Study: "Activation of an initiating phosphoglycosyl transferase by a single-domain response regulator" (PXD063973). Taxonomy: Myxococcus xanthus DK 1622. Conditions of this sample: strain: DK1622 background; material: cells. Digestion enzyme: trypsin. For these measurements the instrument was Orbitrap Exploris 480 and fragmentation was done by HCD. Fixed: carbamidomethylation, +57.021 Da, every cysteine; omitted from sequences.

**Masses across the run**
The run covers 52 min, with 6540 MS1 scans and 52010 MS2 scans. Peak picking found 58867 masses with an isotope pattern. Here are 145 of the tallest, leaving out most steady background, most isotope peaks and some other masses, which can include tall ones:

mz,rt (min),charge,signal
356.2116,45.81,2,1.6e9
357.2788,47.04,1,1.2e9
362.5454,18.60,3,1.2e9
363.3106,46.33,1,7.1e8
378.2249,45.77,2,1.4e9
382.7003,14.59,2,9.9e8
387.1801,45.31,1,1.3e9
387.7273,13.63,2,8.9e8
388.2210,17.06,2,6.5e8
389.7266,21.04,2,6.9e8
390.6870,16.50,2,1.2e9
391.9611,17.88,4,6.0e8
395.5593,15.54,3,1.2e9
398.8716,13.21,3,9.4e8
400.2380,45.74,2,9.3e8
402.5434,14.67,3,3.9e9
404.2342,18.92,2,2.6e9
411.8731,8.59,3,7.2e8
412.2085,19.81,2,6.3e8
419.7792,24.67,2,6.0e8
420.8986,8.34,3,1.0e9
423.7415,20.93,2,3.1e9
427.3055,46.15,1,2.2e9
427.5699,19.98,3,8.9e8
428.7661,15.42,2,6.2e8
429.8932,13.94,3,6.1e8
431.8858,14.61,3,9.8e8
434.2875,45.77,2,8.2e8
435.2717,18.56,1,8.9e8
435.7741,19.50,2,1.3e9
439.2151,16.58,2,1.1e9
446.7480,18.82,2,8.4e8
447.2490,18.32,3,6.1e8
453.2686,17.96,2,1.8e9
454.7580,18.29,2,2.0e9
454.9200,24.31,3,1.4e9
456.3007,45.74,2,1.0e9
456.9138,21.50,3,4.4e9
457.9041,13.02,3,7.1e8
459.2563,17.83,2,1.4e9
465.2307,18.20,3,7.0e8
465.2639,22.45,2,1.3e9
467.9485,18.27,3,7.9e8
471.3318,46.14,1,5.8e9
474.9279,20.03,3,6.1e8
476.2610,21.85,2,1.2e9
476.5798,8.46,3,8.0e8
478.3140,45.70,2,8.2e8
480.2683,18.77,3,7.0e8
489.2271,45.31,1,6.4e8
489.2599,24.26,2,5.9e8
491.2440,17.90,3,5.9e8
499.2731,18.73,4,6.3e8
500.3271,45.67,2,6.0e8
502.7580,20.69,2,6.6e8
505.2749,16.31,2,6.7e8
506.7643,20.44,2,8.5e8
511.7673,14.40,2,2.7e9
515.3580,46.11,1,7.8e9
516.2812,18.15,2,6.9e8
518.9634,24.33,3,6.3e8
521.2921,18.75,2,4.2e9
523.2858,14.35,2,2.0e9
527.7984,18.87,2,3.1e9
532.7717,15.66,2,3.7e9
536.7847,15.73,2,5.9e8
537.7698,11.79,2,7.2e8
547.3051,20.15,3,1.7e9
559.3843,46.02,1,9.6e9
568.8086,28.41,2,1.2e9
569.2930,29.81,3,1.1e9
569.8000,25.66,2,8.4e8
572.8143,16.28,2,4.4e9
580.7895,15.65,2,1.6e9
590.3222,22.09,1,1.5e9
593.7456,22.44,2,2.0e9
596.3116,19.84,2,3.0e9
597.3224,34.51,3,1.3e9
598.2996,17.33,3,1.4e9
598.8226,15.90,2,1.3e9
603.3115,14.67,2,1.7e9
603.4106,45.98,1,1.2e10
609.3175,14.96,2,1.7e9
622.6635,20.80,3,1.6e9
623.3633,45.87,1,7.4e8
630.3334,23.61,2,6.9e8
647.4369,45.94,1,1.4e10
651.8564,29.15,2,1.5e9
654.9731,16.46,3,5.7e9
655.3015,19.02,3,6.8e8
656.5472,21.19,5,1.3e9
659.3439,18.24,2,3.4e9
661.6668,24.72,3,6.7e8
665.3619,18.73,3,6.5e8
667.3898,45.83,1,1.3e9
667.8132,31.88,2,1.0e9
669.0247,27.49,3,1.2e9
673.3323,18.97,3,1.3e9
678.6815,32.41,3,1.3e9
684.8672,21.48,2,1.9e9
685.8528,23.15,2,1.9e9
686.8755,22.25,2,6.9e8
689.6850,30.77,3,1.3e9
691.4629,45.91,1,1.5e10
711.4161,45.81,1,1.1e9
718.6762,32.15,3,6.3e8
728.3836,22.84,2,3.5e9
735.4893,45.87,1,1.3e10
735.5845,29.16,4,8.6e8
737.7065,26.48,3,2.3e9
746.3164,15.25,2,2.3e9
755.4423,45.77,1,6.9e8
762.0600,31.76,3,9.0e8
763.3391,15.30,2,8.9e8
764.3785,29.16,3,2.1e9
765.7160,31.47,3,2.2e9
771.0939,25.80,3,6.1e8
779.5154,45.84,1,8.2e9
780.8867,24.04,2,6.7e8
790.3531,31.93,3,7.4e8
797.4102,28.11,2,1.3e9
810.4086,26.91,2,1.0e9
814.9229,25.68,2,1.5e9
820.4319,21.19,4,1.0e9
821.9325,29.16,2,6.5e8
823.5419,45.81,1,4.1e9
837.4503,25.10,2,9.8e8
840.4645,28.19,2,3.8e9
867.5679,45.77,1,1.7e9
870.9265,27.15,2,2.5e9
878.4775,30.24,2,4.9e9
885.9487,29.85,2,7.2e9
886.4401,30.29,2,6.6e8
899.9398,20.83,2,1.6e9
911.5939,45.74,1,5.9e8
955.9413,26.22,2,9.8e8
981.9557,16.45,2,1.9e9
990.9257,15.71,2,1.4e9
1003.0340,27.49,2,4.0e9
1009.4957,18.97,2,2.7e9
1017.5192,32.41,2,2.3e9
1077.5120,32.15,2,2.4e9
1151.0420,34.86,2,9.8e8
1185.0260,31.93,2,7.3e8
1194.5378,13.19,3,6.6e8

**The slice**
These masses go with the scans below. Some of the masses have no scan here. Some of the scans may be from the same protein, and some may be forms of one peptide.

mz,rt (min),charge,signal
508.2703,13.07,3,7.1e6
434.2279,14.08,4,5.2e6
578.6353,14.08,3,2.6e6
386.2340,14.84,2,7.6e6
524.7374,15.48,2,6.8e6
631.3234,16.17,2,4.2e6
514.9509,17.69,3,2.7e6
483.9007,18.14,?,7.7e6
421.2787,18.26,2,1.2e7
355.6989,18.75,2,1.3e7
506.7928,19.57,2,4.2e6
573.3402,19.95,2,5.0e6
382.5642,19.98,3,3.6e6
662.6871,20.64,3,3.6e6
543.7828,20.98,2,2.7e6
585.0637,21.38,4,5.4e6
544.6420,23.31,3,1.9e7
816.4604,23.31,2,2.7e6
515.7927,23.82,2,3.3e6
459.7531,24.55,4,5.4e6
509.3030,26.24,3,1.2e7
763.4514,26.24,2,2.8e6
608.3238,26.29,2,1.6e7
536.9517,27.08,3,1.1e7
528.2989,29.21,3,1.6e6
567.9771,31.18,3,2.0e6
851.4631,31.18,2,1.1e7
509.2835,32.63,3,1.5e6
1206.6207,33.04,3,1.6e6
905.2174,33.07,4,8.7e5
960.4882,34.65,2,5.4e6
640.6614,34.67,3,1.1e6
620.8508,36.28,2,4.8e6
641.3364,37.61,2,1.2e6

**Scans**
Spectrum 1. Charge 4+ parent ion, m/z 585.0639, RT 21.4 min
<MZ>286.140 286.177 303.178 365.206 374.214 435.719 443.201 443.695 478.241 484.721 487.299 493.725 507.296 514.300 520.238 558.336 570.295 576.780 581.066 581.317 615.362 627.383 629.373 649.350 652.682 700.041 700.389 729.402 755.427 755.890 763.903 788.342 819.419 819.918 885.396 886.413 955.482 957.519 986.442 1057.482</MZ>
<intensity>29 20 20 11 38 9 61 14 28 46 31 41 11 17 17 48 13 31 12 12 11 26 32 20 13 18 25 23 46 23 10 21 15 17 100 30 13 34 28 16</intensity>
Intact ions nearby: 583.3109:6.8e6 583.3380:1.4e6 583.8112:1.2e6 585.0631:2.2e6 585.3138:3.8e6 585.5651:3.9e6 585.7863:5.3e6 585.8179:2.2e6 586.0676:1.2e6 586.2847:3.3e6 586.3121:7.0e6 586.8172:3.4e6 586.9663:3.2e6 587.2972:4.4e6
Top candidate: VRPYVNPEKDVPDQAAALAGAR
ID confidence: 90%
What each peak is: 303.178: y3, 365.206: b6^2, 374.214: y4, 487.299: y5, 558.336: y6, 570.295: b15^3, 615.362: b5, 629.373: y7, 649.350: b11^2, 729.402: b6, 819.419: b14^2, 819.918: b14^2 M+1
Probable second peptide in the scan: IATPSTYMMR (2+, m/z 585.79): 286.177: b3, 788.342: y6, 885.396: y7, 986.442: y8, 1057.482: y9

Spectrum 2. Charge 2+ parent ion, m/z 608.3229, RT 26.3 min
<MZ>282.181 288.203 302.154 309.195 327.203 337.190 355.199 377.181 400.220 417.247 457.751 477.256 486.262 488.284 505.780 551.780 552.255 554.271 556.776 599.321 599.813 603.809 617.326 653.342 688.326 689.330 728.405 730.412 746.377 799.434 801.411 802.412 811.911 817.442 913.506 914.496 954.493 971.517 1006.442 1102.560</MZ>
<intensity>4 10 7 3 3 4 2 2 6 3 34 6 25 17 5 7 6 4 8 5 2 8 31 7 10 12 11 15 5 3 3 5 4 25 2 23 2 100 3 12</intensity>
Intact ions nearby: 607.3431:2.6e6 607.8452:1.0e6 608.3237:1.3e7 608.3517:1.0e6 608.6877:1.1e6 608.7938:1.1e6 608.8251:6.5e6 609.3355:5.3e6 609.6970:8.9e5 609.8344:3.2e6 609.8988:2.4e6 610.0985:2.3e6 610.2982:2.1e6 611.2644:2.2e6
Top candidate: LMGPSLEAELR
ID confidence: 99%
What each peak is: 288.203: y2, 302.154: b3, 355.199: int(GPSL), 400.220: y3-17, 417.247: y3, 457.751: y8^2, 477.256: y9-18^2, 486.262: y9^2, 488.284: y4, 551.780: y10^2, 599.321: b6, 599.813: parent-17^2, 617.326: y5, 730.412: y6, 799.434: y7-18, 817.442: y7, 914.496: y8, 954.493: y9-17, 971.517: y9, 1102.560: y10

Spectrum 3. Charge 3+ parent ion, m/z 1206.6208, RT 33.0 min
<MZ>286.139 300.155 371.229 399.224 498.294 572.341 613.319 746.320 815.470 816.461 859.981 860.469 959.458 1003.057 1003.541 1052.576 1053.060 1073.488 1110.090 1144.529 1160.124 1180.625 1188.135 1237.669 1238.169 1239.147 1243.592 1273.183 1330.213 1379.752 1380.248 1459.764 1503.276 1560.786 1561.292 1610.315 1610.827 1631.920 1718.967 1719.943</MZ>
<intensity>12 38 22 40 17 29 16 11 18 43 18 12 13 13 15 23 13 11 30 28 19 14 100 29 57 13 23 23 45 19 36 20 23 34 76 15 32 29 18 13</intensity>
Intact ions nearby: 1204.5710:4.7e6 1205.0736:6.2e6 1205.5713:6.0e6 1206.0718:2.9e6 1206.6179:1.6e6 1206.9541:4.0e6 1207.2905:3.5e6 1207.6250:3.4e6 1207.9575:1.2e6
Top candidate: LGEVVDSCVNAVGVDVNTASPQLLEHVSGVGPSLAK
ID confidence: 99%
What each peak is: 286.139: int(GEV), 300.155: b3, 371.229: a4, 399.224: b4, 498.294: b5, 572.341: y6, 613.319: b6, 815.470: y9, 816.461: y16^2, 859.981: y17^2, 959.458: b9, 1003.057: y20^2, 1052.576: y21^2, 1073.488: b10, 1110.090: y22^2, 1144.529: b11, 1180.625: y12, 1188.135: y24^2, 1237.669: y25^2, 1238.169: y25^2 M+1, 1243.592: b12, 1273.183: y26^2, 1330.213: y27^2, 1379.752: y28^2, 1380.248: y28^2 M+1, 1459.764: y29^2, 1503.276: y30^2, 1560.786: y31^2, 1561.292: y31^2 M+1, 1610.315: y32^2, 1610.827: y32^2 M+1, 1631.920: y16, 1718.967: y17

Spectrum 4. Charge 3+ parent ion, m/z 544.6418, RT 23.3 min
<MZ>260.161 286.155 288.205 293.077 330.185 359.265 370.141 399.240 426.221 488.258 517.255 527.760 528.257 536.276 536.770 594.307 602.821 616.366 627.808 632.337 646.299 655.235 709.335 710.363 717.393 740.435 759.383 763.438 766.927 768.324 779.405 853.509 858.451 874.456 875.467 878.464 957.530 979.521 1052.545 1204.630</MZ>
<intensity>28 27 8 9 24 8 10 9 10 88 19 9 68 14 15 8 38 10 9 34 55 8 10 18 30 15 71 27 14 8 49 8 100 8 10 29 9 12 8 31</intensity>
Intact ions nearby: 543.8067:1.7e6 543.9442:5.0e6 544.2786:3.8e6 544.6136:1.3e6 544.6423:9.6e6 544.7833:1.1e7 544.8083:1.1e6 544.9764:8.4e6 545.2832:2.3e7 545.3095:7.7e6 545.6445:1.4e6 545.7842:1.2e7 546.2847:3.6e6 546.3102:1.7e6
Top candidate: VVTKPQSIFSQELR
ID confidence: 99%
What each peak is: 288.205: y2, 399.240: y3-18, 594.307: y10-17^2, 602.821: y10^2, 632.337: y5, 717.393: y12^2, 740.435: b7, 766.927: y13^2, 779.405: y6, 853.509: b8, 875.467: y7-17, 979.521: y8, 1204.630: y10
Probable second peptide in the scan: NPDFQELVK (2+, m/z 545.28): 359.265: y3, 616.366: y5, 763.438: y6, 878.464: y7

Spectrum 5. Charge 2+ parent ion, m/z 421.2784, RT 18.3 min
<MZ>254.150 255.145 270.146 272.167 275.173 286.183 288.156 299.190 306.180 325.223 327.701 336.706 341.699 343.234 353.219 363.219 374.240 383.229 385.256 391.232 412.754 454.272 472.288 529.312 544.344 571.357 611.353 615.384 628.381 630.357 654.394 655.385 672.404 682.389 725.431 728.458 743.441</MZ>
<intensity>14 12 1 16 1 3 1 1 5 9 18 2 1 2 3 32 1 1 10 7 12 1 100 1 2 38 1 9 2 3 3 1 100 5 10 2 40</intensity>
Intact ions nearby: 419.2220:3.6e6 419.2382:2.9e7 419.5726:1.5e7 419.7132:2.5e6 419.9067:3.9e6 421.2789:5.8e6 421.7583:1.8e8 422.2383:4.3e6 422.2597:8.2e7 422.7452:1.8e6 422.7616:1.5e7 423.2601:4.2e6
Top candidate: LLAAVVQK
ID confidence: 90%
What each peak is: 275.173: y2, 374.240: y3, 544.344: y5, 615.384: y6, 728.458: y7

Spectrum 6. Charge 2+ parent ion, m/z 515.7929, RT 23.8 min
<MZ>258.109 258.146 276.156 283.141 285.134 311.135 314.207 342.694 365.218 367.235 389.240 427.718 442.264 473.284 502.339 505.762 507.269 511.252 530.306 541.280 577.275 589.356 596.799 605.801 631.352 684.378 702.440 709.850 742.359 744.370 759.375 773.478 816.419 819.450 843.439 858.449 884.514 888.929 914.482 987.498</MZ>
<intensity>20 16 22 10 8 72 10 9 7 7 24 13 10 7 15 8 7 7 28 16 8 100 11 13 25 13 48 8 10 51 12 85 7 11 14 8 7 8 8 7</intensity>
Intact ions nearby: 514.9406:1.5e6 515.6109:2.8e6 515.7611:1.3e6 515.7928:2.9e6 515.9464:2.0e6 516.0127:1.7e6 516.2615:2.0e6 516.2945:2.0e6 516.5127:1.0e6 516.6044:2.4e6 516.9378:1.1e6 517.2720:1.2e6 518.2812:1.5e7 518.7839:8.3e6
Top candidate: EQALSLLEK
ID confidence: 99%
What each peak is: 258.109: b2, 258.146: y2-18, 276.156: y2, 311.135: b3-18, 314.207: int(LSL), 389.240: y3, 442.264: y8-18^2, 511.252: b5-18, 589.356: y5, 702.440: y6, 773.478: y7, 884.514: y8-17

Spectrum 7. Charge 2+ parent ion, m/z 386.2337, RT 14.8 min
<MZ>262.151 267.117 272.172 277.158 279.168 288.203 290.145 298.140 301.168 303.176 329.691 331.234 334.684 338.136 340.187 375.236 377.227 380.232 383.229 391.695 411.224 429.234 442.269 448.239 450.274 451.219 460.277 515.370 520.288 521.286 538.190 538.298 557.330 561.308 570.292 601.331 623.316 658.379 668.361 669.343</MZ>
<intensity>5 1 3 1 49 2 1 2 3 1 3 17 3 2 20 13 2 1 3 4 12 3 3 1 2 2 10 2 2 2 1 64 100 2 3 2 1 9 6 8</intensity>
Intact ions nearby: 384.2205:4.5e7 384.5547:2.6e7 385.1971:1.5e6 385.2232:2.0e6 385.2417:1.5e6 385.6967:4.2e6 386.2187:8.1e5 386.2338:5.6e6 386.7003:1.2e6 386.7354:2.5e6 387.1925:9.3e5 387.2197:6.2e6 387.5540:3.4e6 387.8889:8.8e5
Top candidate: LTPELAK
ID confidence: 95%
What each peak is: 279.168: y5^2, 329.691: y6^2, 331.234: y3, 340.187: int(PEL), 377.227: parent-18^2, 411.224: int(PELA), 442.269: y4-18, 460.277: y4, 557.330: y5, 658.379: y6

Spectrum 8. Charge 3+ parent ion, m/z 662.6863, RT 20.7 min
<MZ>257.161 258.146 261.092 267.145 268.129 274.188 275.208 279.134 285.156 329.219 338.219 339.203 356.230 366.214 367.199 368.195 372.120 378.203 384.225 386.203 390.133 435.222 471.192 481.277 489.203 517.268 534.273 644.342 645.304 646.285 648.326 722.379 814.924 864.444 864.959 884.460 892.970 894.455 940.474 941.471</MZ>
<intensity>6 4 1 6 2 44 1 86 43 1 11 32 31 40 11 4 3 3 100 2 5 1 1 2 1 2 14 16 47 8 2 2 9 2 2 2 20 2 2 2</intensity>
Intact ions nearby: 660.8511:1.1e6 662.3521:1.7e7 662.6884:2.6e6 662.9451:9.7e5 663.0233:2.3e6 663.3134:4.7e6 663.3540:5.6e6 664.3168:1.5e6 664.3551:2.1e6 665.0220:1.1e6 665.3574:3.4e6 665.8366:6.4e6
Top candidate: SIGVGQYQHDVDQGLLKK with an M+1 precursor
ID confidence: 80%
Other candidates: another sequence or form, probability 20%
What each peak is: 258.146: b3, 275.208: y2, 339.203: b4-18, 722.379: y12^2, 814.924: y14^2, 884.460: y16-17^2, 892.970: y16^2

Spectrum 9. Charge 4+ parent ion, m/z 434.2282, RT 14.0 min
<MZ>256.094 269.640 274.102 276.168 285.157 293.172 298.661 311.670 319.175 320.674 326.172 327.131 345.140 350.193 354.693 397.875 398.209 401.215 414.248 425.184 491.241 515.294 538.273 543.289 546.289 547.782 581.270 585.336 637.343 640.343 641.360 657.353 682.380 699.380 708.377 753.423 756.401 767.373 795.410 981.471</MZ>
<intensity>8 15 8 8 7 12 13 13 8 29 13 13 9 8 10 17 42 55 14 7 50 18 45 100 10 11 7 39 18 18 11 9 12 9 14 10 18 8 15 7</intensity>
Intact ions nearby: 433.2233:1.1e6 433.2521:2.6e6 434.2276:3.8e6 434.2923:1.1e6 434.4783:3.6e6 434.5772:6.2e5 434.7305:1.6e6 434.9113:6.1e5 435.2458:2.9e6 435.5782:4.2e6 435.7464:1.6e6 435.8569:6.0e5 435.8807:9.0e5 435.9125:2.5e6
Top candidate: VRGTEPLDASAVHPER
ID confidence: 99%
What each peak is: 256.094: int(DAS-18), 269.640: y4^2, 274.102: int(DAS), 311.670: b6-18^2, 319.175: y5^2, 320.674: b6^2, 326.172: int(PLD), 345.140: int(DASA), 354.693: y6^2, 397.875: y11^3, 398.209: y7^2, 401.215: y3, 414.248: b4, 491.241: y9^2, 515.294: a5, 538.273: y4, 543.289: b5, 547.782: y10^2, 637.343: y5, 640.343: b6, 708.377: y6, 753.423: b7, 795.410: y7, 981.471: y9

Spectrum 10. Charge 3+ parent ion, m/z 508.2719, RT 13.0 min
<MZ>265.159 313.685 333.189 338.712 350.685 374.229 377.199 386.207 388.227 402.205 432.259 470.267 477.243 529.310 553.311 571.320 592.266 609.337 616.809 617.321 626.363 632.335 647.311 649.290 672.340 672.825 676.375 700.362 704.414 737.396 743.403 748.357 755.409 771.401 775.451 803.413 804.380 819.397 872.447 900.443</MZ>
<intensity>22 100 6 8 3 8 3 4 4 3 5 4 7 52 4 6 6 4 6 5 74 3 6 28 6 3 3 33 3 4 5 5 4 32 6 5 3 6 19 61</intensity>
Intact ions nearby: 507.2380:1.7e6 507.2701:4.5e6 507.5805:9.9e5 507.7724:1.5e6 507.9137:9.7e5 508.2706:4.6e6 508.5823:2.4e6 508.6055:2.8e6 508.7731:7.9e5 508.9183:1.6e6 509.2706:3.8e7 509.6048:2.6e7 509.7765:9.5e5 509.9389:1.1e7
Top candidate: HKPELVAVGN[Deamidated]GTGSR
ID confidence: 80%
Other candidates: another sequence or form, probability 20%
What each peak is: 388.227: b7^2, 402.205: y4-18, 477.243: y5, 592.266: y6, 649.290: y7, 704.414: b6, 748.357: y8, 775.451: b7, 819.397: y9, 900.443: y10-18

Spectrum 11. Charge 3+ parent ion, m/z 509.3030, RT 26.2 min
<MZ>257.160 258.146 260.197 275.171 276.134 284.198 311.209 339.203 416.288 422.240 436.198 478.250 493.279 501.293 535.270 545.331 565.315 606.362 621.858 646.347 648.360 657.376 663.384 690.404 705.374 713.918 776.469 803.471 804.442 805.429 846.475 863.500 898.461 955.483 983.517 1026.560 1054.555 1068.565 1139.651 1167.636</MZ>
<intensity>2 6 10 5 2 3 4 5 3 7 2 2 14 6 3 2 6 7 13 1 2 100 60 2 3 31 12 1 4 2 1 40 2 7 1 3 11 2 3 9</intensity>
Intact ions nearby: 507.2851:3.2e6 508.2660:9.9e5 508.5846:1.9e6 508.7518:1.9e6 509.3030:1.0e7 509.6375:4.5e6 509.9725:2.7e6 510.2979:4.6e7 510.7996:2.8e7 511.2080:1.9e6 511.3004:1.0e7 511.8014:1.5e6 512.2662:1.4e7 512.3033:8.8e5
Top candidate: VLALLRGEEEGVLK
ID confidence: 99%
What each peak is: 260.197: y2, 284.198: b3, 416.288: y4, 545.331: y5, 565.315: y10^2, 621.858: y11^2, 657.376: y12^2, 690.404: b13^2, 713.918: y13^2, 1139.651: a11, 1167.636: b11

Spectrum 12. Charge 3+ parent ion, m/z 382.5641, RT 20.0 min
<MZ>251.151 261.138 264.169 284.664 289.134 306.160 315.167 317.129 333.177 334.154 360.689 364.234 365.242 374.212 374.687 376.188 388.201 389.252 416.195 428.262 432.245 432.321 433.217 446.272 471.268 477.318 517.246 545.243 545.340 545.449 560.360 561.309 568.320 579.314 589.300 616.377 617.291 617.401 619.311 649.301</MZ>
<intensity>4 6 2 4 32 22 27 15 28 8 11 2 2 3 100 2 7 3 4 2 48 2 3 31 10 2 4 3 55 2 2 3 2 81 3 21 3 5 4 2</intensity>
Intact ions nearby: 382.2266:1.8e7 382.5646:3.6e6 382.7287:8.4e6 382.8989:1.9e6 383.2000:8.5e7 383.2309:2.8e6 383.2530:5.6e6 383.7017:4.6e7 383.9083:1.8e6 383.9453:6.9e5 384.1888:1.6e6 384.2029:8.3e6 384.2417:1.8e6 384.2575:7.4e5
Top candidate: HLLLTPPAGAR
ID confidence: 90%
What each peak is: 251.151: b2, 284.664: y6^2, 364.234: b3, 374.212: y4, 471.268: y5, 477.318: b4, 560.360: b5-18, 568.320: y6
Probable second peptide in the scan: FAVGTLR (2+, m/z 382.23): 389.252: y3, 446.272: y4, 545.340: y5, 616.377: y6

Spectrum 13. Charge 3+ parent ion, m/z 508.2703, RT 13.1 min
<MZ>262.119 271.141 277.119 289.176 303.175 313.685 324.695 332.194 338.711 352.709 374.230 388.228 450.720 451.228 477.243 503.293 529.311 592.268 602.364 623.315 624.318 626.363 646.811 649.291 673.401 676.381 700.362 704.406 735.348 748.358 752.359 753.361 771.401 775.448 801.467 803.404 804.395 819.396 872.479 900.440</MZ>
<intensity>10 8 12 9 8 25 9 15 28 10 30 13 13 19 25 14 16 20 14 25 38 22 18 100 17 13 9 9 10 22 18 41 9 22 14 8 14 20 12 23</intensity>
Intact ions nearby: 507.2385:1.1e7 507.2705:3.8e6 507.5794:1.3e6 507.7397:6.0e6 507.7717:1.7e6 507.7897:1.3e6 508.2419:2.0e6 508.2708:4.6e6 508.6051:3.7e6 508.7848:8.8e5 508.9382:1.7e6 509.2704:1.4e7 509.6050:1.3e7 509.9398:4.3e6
Top candidate: HKPELVAVGN[Deamidated]GTGSR
ID confidence: 90%
What each peak is: 303.175: b5^2, 352.709: b6^2, 388.228: b7^2, 451.228: y10-17^2, 477.243: y5, 592.268: y6, 649.291: y7, 704.406: b6, 748.358: y8, 775.448: b7, 819.396: y9

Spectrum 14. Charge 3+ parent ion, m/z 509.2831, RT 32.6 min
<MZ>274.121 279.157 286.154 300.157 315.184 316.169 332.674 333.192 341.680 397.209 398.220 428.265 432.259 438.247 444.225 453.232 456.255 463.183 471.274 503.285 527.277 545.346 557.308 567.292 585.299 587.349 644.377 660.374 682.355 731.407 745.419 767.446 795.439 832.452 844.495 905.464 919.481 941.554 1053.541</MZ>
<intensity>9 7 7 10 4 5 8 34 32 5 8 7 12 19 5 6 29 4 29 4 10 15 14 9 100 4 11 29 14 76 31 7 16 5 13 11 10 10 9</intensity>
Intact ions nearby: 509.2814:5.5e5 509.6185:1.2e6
Top candidate: ERGLEPLADLVWK
ID confidence: 99%
What each peak is: 286.154: b2, 300.157: int(GLE), 315.184: a3, 316.169: y2-17, 332.674: b6-18^2, 333.192: y2, 341.680: b6^2, 397.209: int(GLEP), 398.220: b7^2, 428.265: a4, 432.259: y3, 438.247: b4-18, 456.255: b4, 471.274: y8^2, 503.285: parent-18^3, 527.277: y9-17^2, 545.346: y4, 557.308: a5, 567.292: b5-18, 585.299: b5, 660.374: y5, 682.355: b6, 731.407: y6, 767.446: a7, 795.439: b7, 844.495: y7, 941.554: y8

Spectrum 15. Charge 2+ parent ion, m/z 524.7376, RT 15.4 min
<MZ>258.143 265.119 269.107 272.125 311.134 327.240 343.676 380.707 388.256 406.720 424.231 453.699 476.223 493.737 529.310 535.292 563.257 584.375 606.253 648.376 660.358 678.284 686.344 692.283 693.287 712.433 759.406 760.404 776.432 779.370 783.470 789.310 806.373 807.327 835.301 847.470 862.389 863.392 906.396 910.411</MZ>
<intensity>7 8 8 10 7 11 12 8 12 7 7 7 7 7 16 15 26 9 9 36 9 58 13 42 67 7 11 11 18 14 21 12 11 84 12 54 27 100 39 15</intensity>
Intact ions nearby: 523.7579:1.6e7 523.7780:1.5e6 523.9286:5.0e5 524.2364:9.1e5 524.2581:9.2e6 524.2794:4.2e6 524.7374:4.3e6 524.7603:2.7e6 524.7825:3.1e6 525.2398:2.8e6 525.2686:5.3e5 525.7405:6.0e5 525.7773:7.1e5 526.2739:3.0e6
Top candidate: AAVEDSWDR
ID confidence: 99%
What each peak is: 453.699: y7^2, 476.223: y3, 563.257: y4, 678.284: y5, 789.310: y6-18, 807.327: y6, 906.396: y7
Probable second peptide in the scan: AEAQLM[Oxidation]LQK (2+, m/z 524.28): 272.125: b3, 388.256: y3, 535.292: y4, 648.376: y5, 776.432: y6, 847.470: y7

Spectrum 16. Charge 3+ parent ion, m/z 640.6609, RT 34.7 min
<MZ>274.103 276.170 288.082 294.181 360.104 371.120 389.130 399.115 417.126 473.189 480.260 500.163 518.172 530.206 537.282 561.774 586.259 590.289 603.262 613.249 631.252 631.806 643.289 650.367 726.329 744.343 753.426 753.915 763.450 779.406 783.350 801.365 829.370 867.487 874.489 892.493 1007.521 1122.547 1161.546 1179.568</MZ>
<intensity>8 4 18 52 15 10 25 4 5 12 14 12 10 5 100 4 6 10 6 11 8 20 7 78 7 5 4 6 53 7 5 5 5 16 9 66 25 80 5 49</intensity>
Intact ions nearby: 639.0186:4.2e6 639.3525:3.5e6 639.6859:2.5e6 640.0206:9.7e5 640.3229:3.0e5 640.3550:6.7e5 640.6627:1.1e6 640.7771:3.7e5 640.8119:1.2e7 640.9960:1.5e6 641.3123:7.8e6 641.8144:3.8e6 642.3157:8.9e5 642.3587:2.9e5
Top candidate: EVTGGLDEVQIQTLFDR
ID confidence: 30%
Other candidates: EVTGGLDEVQIQTIFDR, probability 30%; another sequence or form, probability 40%
I/L variants: identical fragment masses.
What each peak is (first sequence): 779.406: y6, 783.350: b8-18, 801.365: b8, 874.489: y7-18, 892.493: y7

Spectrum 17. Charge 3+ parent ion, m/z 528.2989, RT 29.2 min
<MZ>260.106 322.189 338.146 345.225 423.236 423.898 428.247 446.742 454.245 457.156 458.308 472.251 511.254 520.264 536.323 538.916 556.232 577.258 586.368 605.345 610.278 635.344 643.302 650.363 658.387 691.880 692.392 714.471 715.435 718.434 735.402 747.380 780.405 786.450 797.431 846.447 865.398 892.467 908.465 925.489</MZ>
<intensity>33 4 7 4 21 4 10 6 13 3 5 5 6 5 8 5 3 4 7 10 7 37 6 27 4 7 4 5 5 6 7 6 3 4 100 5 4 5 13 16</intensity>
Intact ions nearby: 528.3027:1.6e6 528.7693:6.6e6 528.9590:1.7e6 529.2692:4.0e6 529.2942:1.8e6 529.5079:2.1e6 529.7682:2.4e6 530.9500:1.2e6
Top candidate: LSLPDDEVKGLLAGR
ID confidence: 90%
What each peak is: 423.898: y12^3, 586.368: y6, 635.344: y12^2, 691.880: y13^2, 735.402: y14^2
Probable second peptide in the scan: MQFNITFR (2+, m/z 528.77): 260.106: b2, 322.189: y2, 423.236: y3, 536.323: y4, 650.363: y5, 797.431: y6, 925.489: y7

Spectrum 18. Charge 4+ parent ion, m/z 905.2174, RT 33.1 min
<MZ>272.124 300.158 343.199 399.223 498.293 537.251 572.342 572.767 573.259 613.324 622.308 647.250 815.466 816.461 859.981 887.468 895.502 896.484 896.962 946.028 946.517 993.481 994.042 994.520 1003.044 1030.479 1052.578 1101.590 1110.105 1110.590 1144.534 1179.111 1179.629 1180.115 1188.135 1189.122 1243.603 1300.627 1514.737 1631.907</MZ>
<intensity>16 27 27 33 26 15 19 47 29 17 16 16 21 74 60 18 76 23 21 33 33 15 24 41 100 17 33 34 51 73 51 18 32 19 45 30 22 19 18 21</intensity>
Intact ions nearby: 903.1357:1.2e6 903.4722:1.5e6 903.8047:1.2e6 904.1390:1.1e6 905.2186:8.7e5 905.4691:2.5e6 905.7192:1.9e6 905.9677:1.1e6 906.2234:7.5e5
The same neutral mass as scan 3, at another charge and at about the same time. The peaks in common include that scan's y9, y16, y16^2, y17^2, y20^2, y21^2, y22^2 and y24^2.
Top candidate: LGEVVDSCVNAVGVDVNTASPQLLEHVSGVGPSLAK
ID confidence: 90%
What each peak is: 272.124: int(GVD), 300.158: b3, 343.199: int(VSGV), 399.223: b4, 498.293: b5, 572.342: y6, 613.324: b6, 815.466: y9, 816.461: y16^2, 859.981: y17^2, 895.502: y18^2, 946.028: y19^2, 994.042: y20-18^2, 994.520: y20-17^2, 1003.044: y20^2, 1052.578: y21^2, 1101.590: y22-17^2, 1110.105: y22^2, 1144.534: b11, 1179.629: y24-17^2, 1188.135: y24^2, 1243.603: b12, 1300.627: b13, 1514.737: b15, 1631.907: y16

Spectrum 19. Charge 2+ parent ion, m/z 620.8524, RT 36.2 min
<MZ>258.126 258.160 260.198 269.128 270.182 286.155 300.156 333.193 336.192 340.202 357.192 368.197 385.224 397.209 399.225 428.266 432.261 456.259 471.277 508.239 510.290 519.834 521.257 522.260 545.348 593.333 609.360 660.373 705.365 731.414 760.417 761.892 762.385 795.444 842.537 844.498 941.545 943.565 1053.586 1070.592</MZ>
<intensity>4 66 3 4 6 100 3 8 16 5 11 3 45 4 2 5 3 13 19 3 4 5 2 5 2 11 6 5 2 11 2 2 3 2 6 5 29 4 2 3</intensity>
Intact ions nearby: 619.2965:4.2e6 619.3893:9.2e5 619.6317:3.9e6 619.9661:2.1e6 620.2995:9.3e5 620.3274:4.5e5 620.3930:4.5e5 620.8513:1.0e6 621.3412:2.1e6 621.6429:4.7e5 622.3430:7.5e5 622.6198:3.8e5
Relative to scan 14, this peptide measures about 285.14 Da lighter. Shared peaks include scan 14's y2, y3, y4, y5, y6, y7, y8 and y8^2. Shifted by that mass: that scan's b5 to 300.156 (b3 here), b6 to 397.209 (b4 here), b7 to 510.290 (b5 here).
Top candidate: GLEPLADLVWK
ID confidence: 99%
What each peak is: 300.156: b3, 333.193: y2, 397.209: b4, 399.225: int(ADLV), 432.261: y3, 471.277: y8^2, 510.290: b5, 545.348: y4, 609.360: int(PLADLV), 660.373: y5, 731.414: y6, 844.498: y7, 941.545: y8, 1070.592: y9

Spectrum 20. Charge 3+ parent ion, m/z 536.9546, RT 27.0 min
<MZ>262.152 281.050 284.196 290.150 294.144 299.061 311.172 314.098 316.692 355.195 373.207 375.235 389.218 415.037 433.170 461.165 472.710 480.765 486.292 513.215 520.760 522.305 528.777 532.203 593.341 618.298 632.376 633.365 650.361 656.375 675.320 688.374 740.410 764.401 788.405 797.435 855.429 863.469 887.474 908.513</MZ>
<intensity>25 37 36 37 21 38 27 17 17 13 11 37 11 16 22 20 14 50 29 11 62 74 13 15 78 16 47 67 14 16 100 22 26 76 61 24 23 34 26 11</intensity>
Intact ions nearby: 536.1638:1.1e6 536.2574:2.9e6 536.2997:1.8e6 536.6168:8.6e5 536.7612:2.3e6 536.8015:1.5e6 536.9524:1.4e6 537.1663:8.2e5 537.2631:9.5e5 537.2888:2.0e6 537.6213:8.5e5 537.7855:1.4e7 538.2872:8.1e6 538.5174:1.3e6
Top candidate: TELEDLYLPYKPK
ID confidence: 60%
Other candidates: another sequence or form, probability 40%
What each peak is: 316.692: y5^2, 632.376: y5, 908.513: y7
Probable second peptide in the scan: NPVMFLEPK (2+, m/z 537.79): 311.172: b3, 373.207: y3, 486.292: y4, 633.365: y5, 764.401: y6, 863.469: y7

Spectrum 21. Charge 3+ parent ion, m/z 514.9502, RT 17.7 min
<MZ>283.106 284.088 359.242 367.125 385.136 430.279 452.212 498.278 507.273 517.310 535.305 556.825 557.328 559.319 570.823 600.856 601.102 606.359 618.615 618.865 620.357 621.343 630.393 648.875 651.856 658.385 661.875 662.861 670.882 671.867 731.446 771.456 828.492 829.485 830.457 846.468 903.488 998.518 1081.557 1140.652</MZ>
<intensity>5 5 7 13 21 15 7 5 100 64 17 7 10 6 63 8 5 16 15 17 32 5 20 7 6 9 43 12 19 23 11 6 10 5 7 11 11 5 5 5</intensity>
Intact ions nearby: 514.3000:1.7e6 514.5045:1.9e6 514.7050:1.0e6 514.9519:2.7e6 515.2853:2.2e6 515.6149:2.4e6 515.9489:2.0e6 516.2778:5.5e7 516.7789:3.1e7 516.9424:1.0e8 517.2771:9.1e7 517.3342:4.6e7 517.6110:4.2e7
Top candidate: SIEEQGKLTPELAK
ID confidence: 90%
What each peak is: 557.328: y5, 658.385: y6, 662.861: y12-18^2, 671.867: y12^2, 771.456: y7

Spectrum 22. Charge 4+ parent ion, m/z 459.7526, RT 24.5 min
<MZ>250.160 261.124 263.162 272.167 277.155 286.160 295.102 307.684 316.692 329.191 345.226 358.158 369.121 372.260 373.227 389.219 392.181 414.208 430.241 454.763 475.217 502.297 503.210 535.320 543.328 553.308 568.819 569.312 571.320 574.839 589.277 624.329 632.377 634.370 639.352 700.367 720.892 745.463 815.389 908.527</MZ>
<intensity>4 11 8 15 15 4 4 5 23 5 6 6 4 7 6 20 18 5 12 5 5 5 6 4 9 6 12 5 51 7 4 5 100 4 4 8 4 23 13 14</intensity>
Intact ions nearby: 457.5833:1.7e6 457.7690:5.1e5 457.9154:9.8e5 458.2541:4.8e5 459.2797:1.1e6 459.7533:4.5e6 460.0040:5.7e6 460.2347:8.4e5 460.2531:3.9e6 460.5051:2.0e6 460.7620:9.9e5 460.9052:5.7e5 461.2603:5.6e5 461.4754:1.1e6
Top candidate: ARTELEDLYLPYKPK
ID confidence: 99%
What each peak is: 261.124: int(PY), 277.155: b5-18^2, 286.160: b5^2, 316.692: y5^2, 329.191: b3, 358.158: int(LED), 372.260: y3, 373.227: y6^2, 389.219: int(PYK), 392.181: int(DLY), 454.763: y7^2, 535.320: y4, 543.328: a5, 553.308: b5-18, 568.819: y9^2, 571.320: b5, 624.329: y10-18^2, 632.377: y5, 700.367: b6, 745.463: y6, 815.389: b7, 908.527: y7

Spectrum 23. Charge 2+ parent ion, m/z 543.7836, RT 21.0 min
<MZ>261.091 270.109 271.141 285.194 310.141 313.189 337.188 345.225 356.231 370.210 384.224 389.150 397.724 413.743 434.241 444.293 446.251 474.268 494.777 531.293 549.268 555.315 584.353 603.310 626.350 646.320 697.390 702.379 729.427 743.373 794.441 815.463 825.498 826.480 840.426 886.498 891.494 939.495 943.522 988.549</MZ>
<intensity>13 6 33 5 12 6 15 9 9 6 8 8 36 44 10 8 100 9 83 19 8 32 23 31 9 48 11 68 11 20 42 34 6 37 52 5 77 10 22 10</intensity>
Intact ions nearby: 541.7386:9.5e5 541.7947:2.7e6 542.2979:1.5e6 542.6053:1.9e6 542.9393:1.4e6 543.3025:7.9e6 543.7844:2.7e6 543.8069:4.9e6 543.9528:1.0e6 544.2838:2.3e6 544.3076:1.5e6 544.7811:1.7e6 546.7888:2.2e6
Top candidate: MEPGDIVVAR
ID confidence: 90%
What each peak is: 261.091: b2, 345.225: y3, 413.743: y8^2, 444.293: y4, 729.427: y7, 826.480: y8
Probable second peptide in the scan: AAGAIVEEIGR (2+, m/z 543.30): 271.141: b4, 384.224: b5, 474.268: y4, 603.310: y5, 702.379: y6, 815.463: y7, 886.498: y8, 943.522: y9

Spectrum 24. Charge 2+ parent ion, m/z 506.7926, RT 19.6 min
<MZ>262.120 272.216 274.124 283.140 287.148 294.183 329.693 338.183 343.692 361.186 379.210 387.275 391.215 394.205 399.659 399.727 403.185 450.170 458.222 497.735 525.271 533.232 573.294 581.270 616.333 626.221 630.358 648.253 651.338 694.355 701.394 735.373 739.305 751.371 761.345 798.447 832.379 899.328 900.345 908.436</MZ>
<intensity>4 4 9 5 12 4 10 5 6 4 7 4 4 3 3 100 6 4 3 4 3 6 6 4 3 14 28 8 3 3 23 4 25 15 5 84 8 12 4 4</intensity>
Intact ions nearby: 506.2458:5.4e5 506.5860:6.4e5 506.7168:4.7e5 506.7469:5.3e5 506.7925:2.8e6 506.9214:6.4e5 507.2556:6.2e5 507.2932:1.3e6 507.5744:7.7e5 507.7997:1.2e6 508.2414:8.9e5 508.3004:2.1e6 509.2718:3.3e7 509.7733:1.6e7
Top candidate: TLPANELVR
ID confidence: 99%
What each peak is: 283.140: int(PAN), 294.183: b3-18, 387.275: y3, 391.215: y7-17^2, 399.727: y7^2, 525.271: int(PANEL), 630.358: y5, 701.394: y6, 798.447: y7

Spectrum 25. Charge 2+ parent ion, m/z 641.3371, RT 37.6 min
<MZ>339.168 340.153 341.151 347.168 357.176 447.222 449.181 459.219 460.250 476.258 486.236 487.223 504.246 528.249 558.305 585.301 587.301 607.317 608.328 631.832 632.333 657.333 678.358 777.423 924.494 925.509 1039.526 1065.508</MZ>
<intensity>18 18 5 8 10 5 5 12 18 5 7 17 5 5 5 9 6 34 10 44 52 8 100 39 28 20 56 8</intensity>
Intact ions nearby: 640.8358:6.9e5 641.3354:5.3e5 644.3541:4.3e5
Top candidate: QLDFVAFLDGR with an M+1 precursor
ID confidence: 99%
What each peak is: 339.168: b3-18, 340.153: b3-17, 347.168: y3, 357.176: b3, 447.222: int(AFLD), 460.250: y4, 486.236: b4-18, 487.223: b4-17, 504.246: b4, 585.301: b5-18, 607.317: y5, 631.832: parent-18^2, 632.333: parent-18^2 M+1, 678.358: y6, 777.423: y7, 924.494: y8, 1039.526: y9

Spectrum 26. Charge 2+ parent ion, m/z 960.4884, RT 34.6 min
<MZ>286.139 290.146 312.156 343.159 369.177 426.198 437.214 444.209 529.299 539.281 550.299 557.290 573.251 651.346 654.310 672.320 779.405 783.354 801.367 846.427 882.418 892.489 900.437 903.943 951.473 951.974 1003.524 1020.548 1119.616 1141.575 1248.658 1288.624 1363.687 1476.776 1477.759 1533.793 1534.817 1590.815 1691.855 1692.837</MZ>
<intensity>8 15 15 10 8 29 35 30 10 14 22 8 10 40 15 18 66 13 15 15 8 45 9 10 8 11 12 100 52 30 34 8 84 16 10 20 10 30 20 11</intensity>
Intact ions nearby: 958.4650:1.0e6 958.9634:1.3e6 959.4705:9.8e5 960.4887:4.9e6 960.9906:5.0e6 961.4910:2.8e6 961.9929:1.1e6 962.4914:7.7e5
Top candidate: EVTGGLDEVQIQTLFDR
ID confidence: 50%
Other candidates: EVTGGLDEVQIQTIFDR, probability 50%
I/L variants: identical fragment masses.
What each peak is (first sequence): 286.139: int(GLD), 290.146: y2, 312.156: b3-18, 343.159: int(GGLD), 369.177: b4-18, 426.198: b5-18, 437.214: y3, 444.209: b5, 529.299: a6, 539.281: b6-18, 550.299: y4, 557.290: b6, 651.346: y5, 654.310: b7-18, 672.320: b7, 779.405: y6, 783.354: b8-18, 801.367: b8, 846.427: y15^2, 882.418: b9-18, 892.489: y7, 900.437: b9, 951.974: parent-17^2, 1003.524: y8-17, 1020.548: y8, 1119.616: y9, 1141.575: b11, 1248.658: y10, 1363.687: y11, 1476.776: y12, 1533.793: y13, 1590.815: y14, 1691.855: y15

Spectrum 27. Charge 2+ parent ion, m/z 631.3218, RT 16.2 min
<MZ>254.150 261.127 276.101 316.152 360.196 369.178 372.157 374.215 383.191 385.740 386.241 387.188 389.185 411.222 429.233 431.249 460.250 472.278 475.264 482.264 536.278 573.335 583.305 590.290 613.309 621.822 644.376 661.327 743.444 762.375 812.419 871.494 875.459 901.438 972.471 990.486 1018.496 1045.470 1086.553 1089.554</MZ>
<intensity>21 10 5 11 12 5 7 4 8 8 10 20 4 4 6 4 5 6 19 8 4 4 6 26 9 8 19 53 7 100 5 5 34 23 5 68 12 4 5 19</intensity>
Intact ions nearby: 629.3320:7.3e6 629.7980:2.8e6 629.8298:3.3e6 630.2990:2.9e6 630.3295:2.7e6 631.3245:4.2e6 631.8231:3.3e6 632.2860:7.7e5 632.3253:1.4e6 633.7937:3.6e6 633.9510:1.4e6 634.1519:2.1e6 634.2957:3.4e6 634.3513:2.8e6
Top candidate: ATVDLTADTAQR
ID confidence: 99%
What each peak is: 254.150: b3-18, 316.152: int(TVD), 369.178: b4-18, 374.215: y3, 387.188: b4, 429.233: int(TVDL), 475.264: y4, 482.264: b5-18, 536.278: y10-18^2, 583.305: b6-18, 590.290: y5, 661.327: y6, 762.375: y7, 875.459: y8, 972.471: y9-18, 990.486: y9, 1089.554: y10

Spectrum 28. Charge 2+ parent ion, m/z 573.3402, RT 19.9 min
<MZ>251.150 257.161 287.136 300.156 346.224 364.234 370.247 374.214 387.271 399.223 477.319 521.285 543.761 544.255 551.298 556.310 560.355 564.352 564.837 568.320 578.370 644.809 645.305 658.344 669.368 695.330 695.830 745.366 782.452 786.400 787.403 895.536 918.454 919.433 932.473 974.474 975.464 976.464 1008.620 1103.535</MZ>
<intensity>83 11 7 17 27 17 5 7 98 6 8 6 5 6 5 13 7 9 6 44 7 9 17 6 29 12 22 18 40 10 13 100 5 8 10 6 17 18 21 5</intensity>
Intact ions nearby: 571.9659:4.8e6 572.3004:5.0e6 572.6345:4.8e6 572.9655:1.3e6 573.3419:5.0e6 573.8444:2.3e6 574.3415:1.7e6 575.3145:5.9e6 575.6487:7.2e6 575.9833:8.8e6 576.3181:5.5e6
The same neutral mass as scan 12, in a different charge state and at about the same time. The peaks in common include that scan's b2, b3, b4, y4 and y6.
Top candidate: HLLLTPPAGAR
ID confidence: 99%
What each peak is: 251.150: b2, 346.224: b3-18, 364.234: b3, 374.214: y4, 477.319: b4, 551.298: y6-17, 560.355: b5-18, 568.320: y6, 578.370: b5, 669.368: y7, 782.452: y8, 895.536: y9, 1008.620: y10

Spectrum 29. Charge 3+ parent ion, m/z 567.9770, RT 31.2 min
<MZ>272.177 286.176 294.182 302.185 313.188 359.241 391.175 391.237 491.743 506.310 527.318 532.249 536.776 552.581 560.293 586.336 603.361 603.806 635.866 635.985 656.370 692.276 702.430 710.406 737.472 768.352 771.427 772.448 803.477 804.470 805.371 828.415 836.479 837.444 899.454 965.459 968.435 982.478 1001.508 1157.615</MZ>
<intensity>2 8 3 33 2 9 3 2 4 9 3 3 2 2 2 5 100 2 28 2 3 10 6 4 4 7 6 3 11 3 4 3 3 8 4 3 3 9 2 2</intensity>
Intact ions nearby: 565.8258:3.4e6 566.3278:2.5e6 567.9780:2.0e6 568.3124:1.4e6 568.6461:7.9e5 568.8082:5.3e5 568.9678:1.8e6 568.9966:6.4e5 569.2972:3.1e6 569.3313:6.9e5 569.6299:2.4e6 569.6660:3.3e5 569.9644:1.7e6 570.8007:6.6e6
Top candidate: TLALQEDGATVPFIAR
ID confidence: 99%
What each peak is: 286.176: b3, 302.185: y5^2, 313.188: int(ALQ), 359.241: y3, 506.310: y4, 527.318: b5, 586.336: y5-17, 603.361: y5, 656.370: b6, 702.430: y6, 803.477: y7, 828.415: b8, 899.454: b9, 982.478: b10-18

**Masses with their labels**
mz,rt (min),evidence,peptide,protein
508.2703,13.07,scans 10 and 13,HKPELVAVGN[Deamidated]GTGSR,S1 RNA binding domain protein (Q1DCH5)
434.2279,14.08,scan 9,VRGTEPLDASAVHPER,S1 RNA binding domain protein (Q1DCH5)
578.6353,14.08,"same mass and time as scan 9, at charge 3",VRGTEPLDASAVHPER,S1 RNA binding domain protein (Q1DCH5)
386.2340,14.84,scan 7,LTPELAK,S1 RNA binding domain protein (Q1DCH5)
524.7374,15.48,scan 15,AAVEDSWDR,S1 RNA binding domain protein (Q1DCH5)
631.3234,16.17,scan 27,ATVDLTADTAQR,Protein tyrosine phosphatase (Q1DAX5)
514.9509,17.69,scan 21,SIEEQGKLTPELAK,S1 RNA binding domain protein (Q1DCH5)
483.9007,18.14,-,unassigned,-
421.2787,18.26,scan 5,LLAAVVQK,S1 RNA binding domain protein (Q1DCH5)
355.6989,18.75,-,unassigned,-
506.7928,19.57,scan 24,TLPANELVR,Protein tyrosine phosphatase (Q1DAX5)
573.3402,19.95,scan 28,HLLLTPPAGAR,S1 RNA binding domain protein (Q1DCH5)
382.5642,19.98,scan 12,HLLLTPPAGAR,S1 RNA binding domain protein (Q1DCH5)
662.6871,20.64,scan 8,SIGVGQYQHDVDQGLLKK with an M+1 precursor (uncertain),"S1 RNA binding domain protein (Q1DCH5), if the peptide is right"
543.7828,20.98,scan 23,MEPGDIVVAR,Protein tyrosine phosphatase (Q1DAX5)
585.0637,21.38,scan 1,VRPYVNPEKDVPDQAAALAGAR,S1 RNA binding domain protein (Q1DCH5)
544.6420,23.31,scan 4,VVTKPQSIFSQELR,S1 RNA binding domain protein (Q1DCH5)
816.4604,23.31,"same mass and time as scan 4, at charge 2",VVTKPQSIFSQELR,S1 RNA binding domain protein (Q1DCH5)
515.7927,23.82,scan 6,EQALSLLEK,Protein tyrosine phosphatase (Q1DAX5)
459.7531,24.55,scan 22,ARTELEDLYLPYKPK,S1 RNA binding domain protein (Q1DCH5)
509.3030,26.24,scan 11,VLALLRGEEEGVLK,S1 RNA binding domain protein (Q1DCH5)
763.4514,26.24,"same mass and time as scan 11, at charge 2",VLALLRGEEEGVLK,S1 RNA binding domain protein (Q1DCH5)
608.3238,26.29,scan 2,LMGPSLEAELR,S1 RNA binding domain protein (Q1DCH5)
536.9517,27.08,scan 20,TELEDLYLPYKPK (uncertain),"S1 RNA binding domain protein (Q1DCH5), if the peptide is right"
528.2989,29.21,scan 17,LSLPDDEVKGLLAGR,S1 RNA binding domain protein (Q1DCH5)
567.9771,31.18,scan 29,TLALQEDGATVPFIAR,S1 RNA binding domain protein (Q1DCH5)
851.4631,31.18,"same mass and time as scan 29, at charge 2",TLALQEDGATVPFIAR,S1 RNA binding domain protein (Q1DCH5)
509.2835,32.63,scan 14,ERGLEPLADLVWK,S1 RNA binding domain protein (Q1DCH5)
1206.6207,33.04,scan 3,LGEVVDSCVNAVGVDVNTASPQLLEHVSGVGPSLAK,S1 RNA binding domain protein (Q1DCH5)
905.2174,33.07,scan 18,LGEVVDSCVNAVGVDVNTASPQLLEHVSGVGPSLAK,S1 RNA binding domain protein (Q1DCH5)
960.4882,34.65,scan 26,EVTGGLDEVQIQTLFDR (I or L uncertain),S1 RNA binding domain protein (Q1DCH5)
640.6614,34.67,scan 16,EVTGGLDEVQIQTLFDR (only a guess),"S1 RNA binding domain protein (Q1DCH5), if the peptide is right"
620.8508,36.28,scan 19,GLEPLADLVWK,S1 RNA binding domain protein (Q1DCH5)
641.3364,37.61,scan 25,QLDFVAFLDGR with an M+1 precursor,Protein tyrosine phosphatase (Q1DAX5)

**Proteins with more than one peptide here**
- Scans 1, 2, 3, 4, 5, 7, 9, 11, 12, 13, 14, 15, 17, 18, 19, 21, 22, 26, 28 and 29: 18 peptides of S1 RNA binding domain protein (MXAN_1391, Q1DCH5). These scans cover residues 22-37, 41-57, 74-87, 94-108, 118-130, 143-164, 224-237, 240-288, 309-319, 364-386, 476-511 and 549-564 of its 783 residues. Scans 8, 10, 16 and 20 may belong here too.
- Scans 6, 23, 24, 25 and 27: 5 peptides of Protein tyrosine phosphatase (MXAN_1963, Q1DAX5). These scans cover residues 252-263, 292-310, 480-488 and 500-510 of its 538 residues.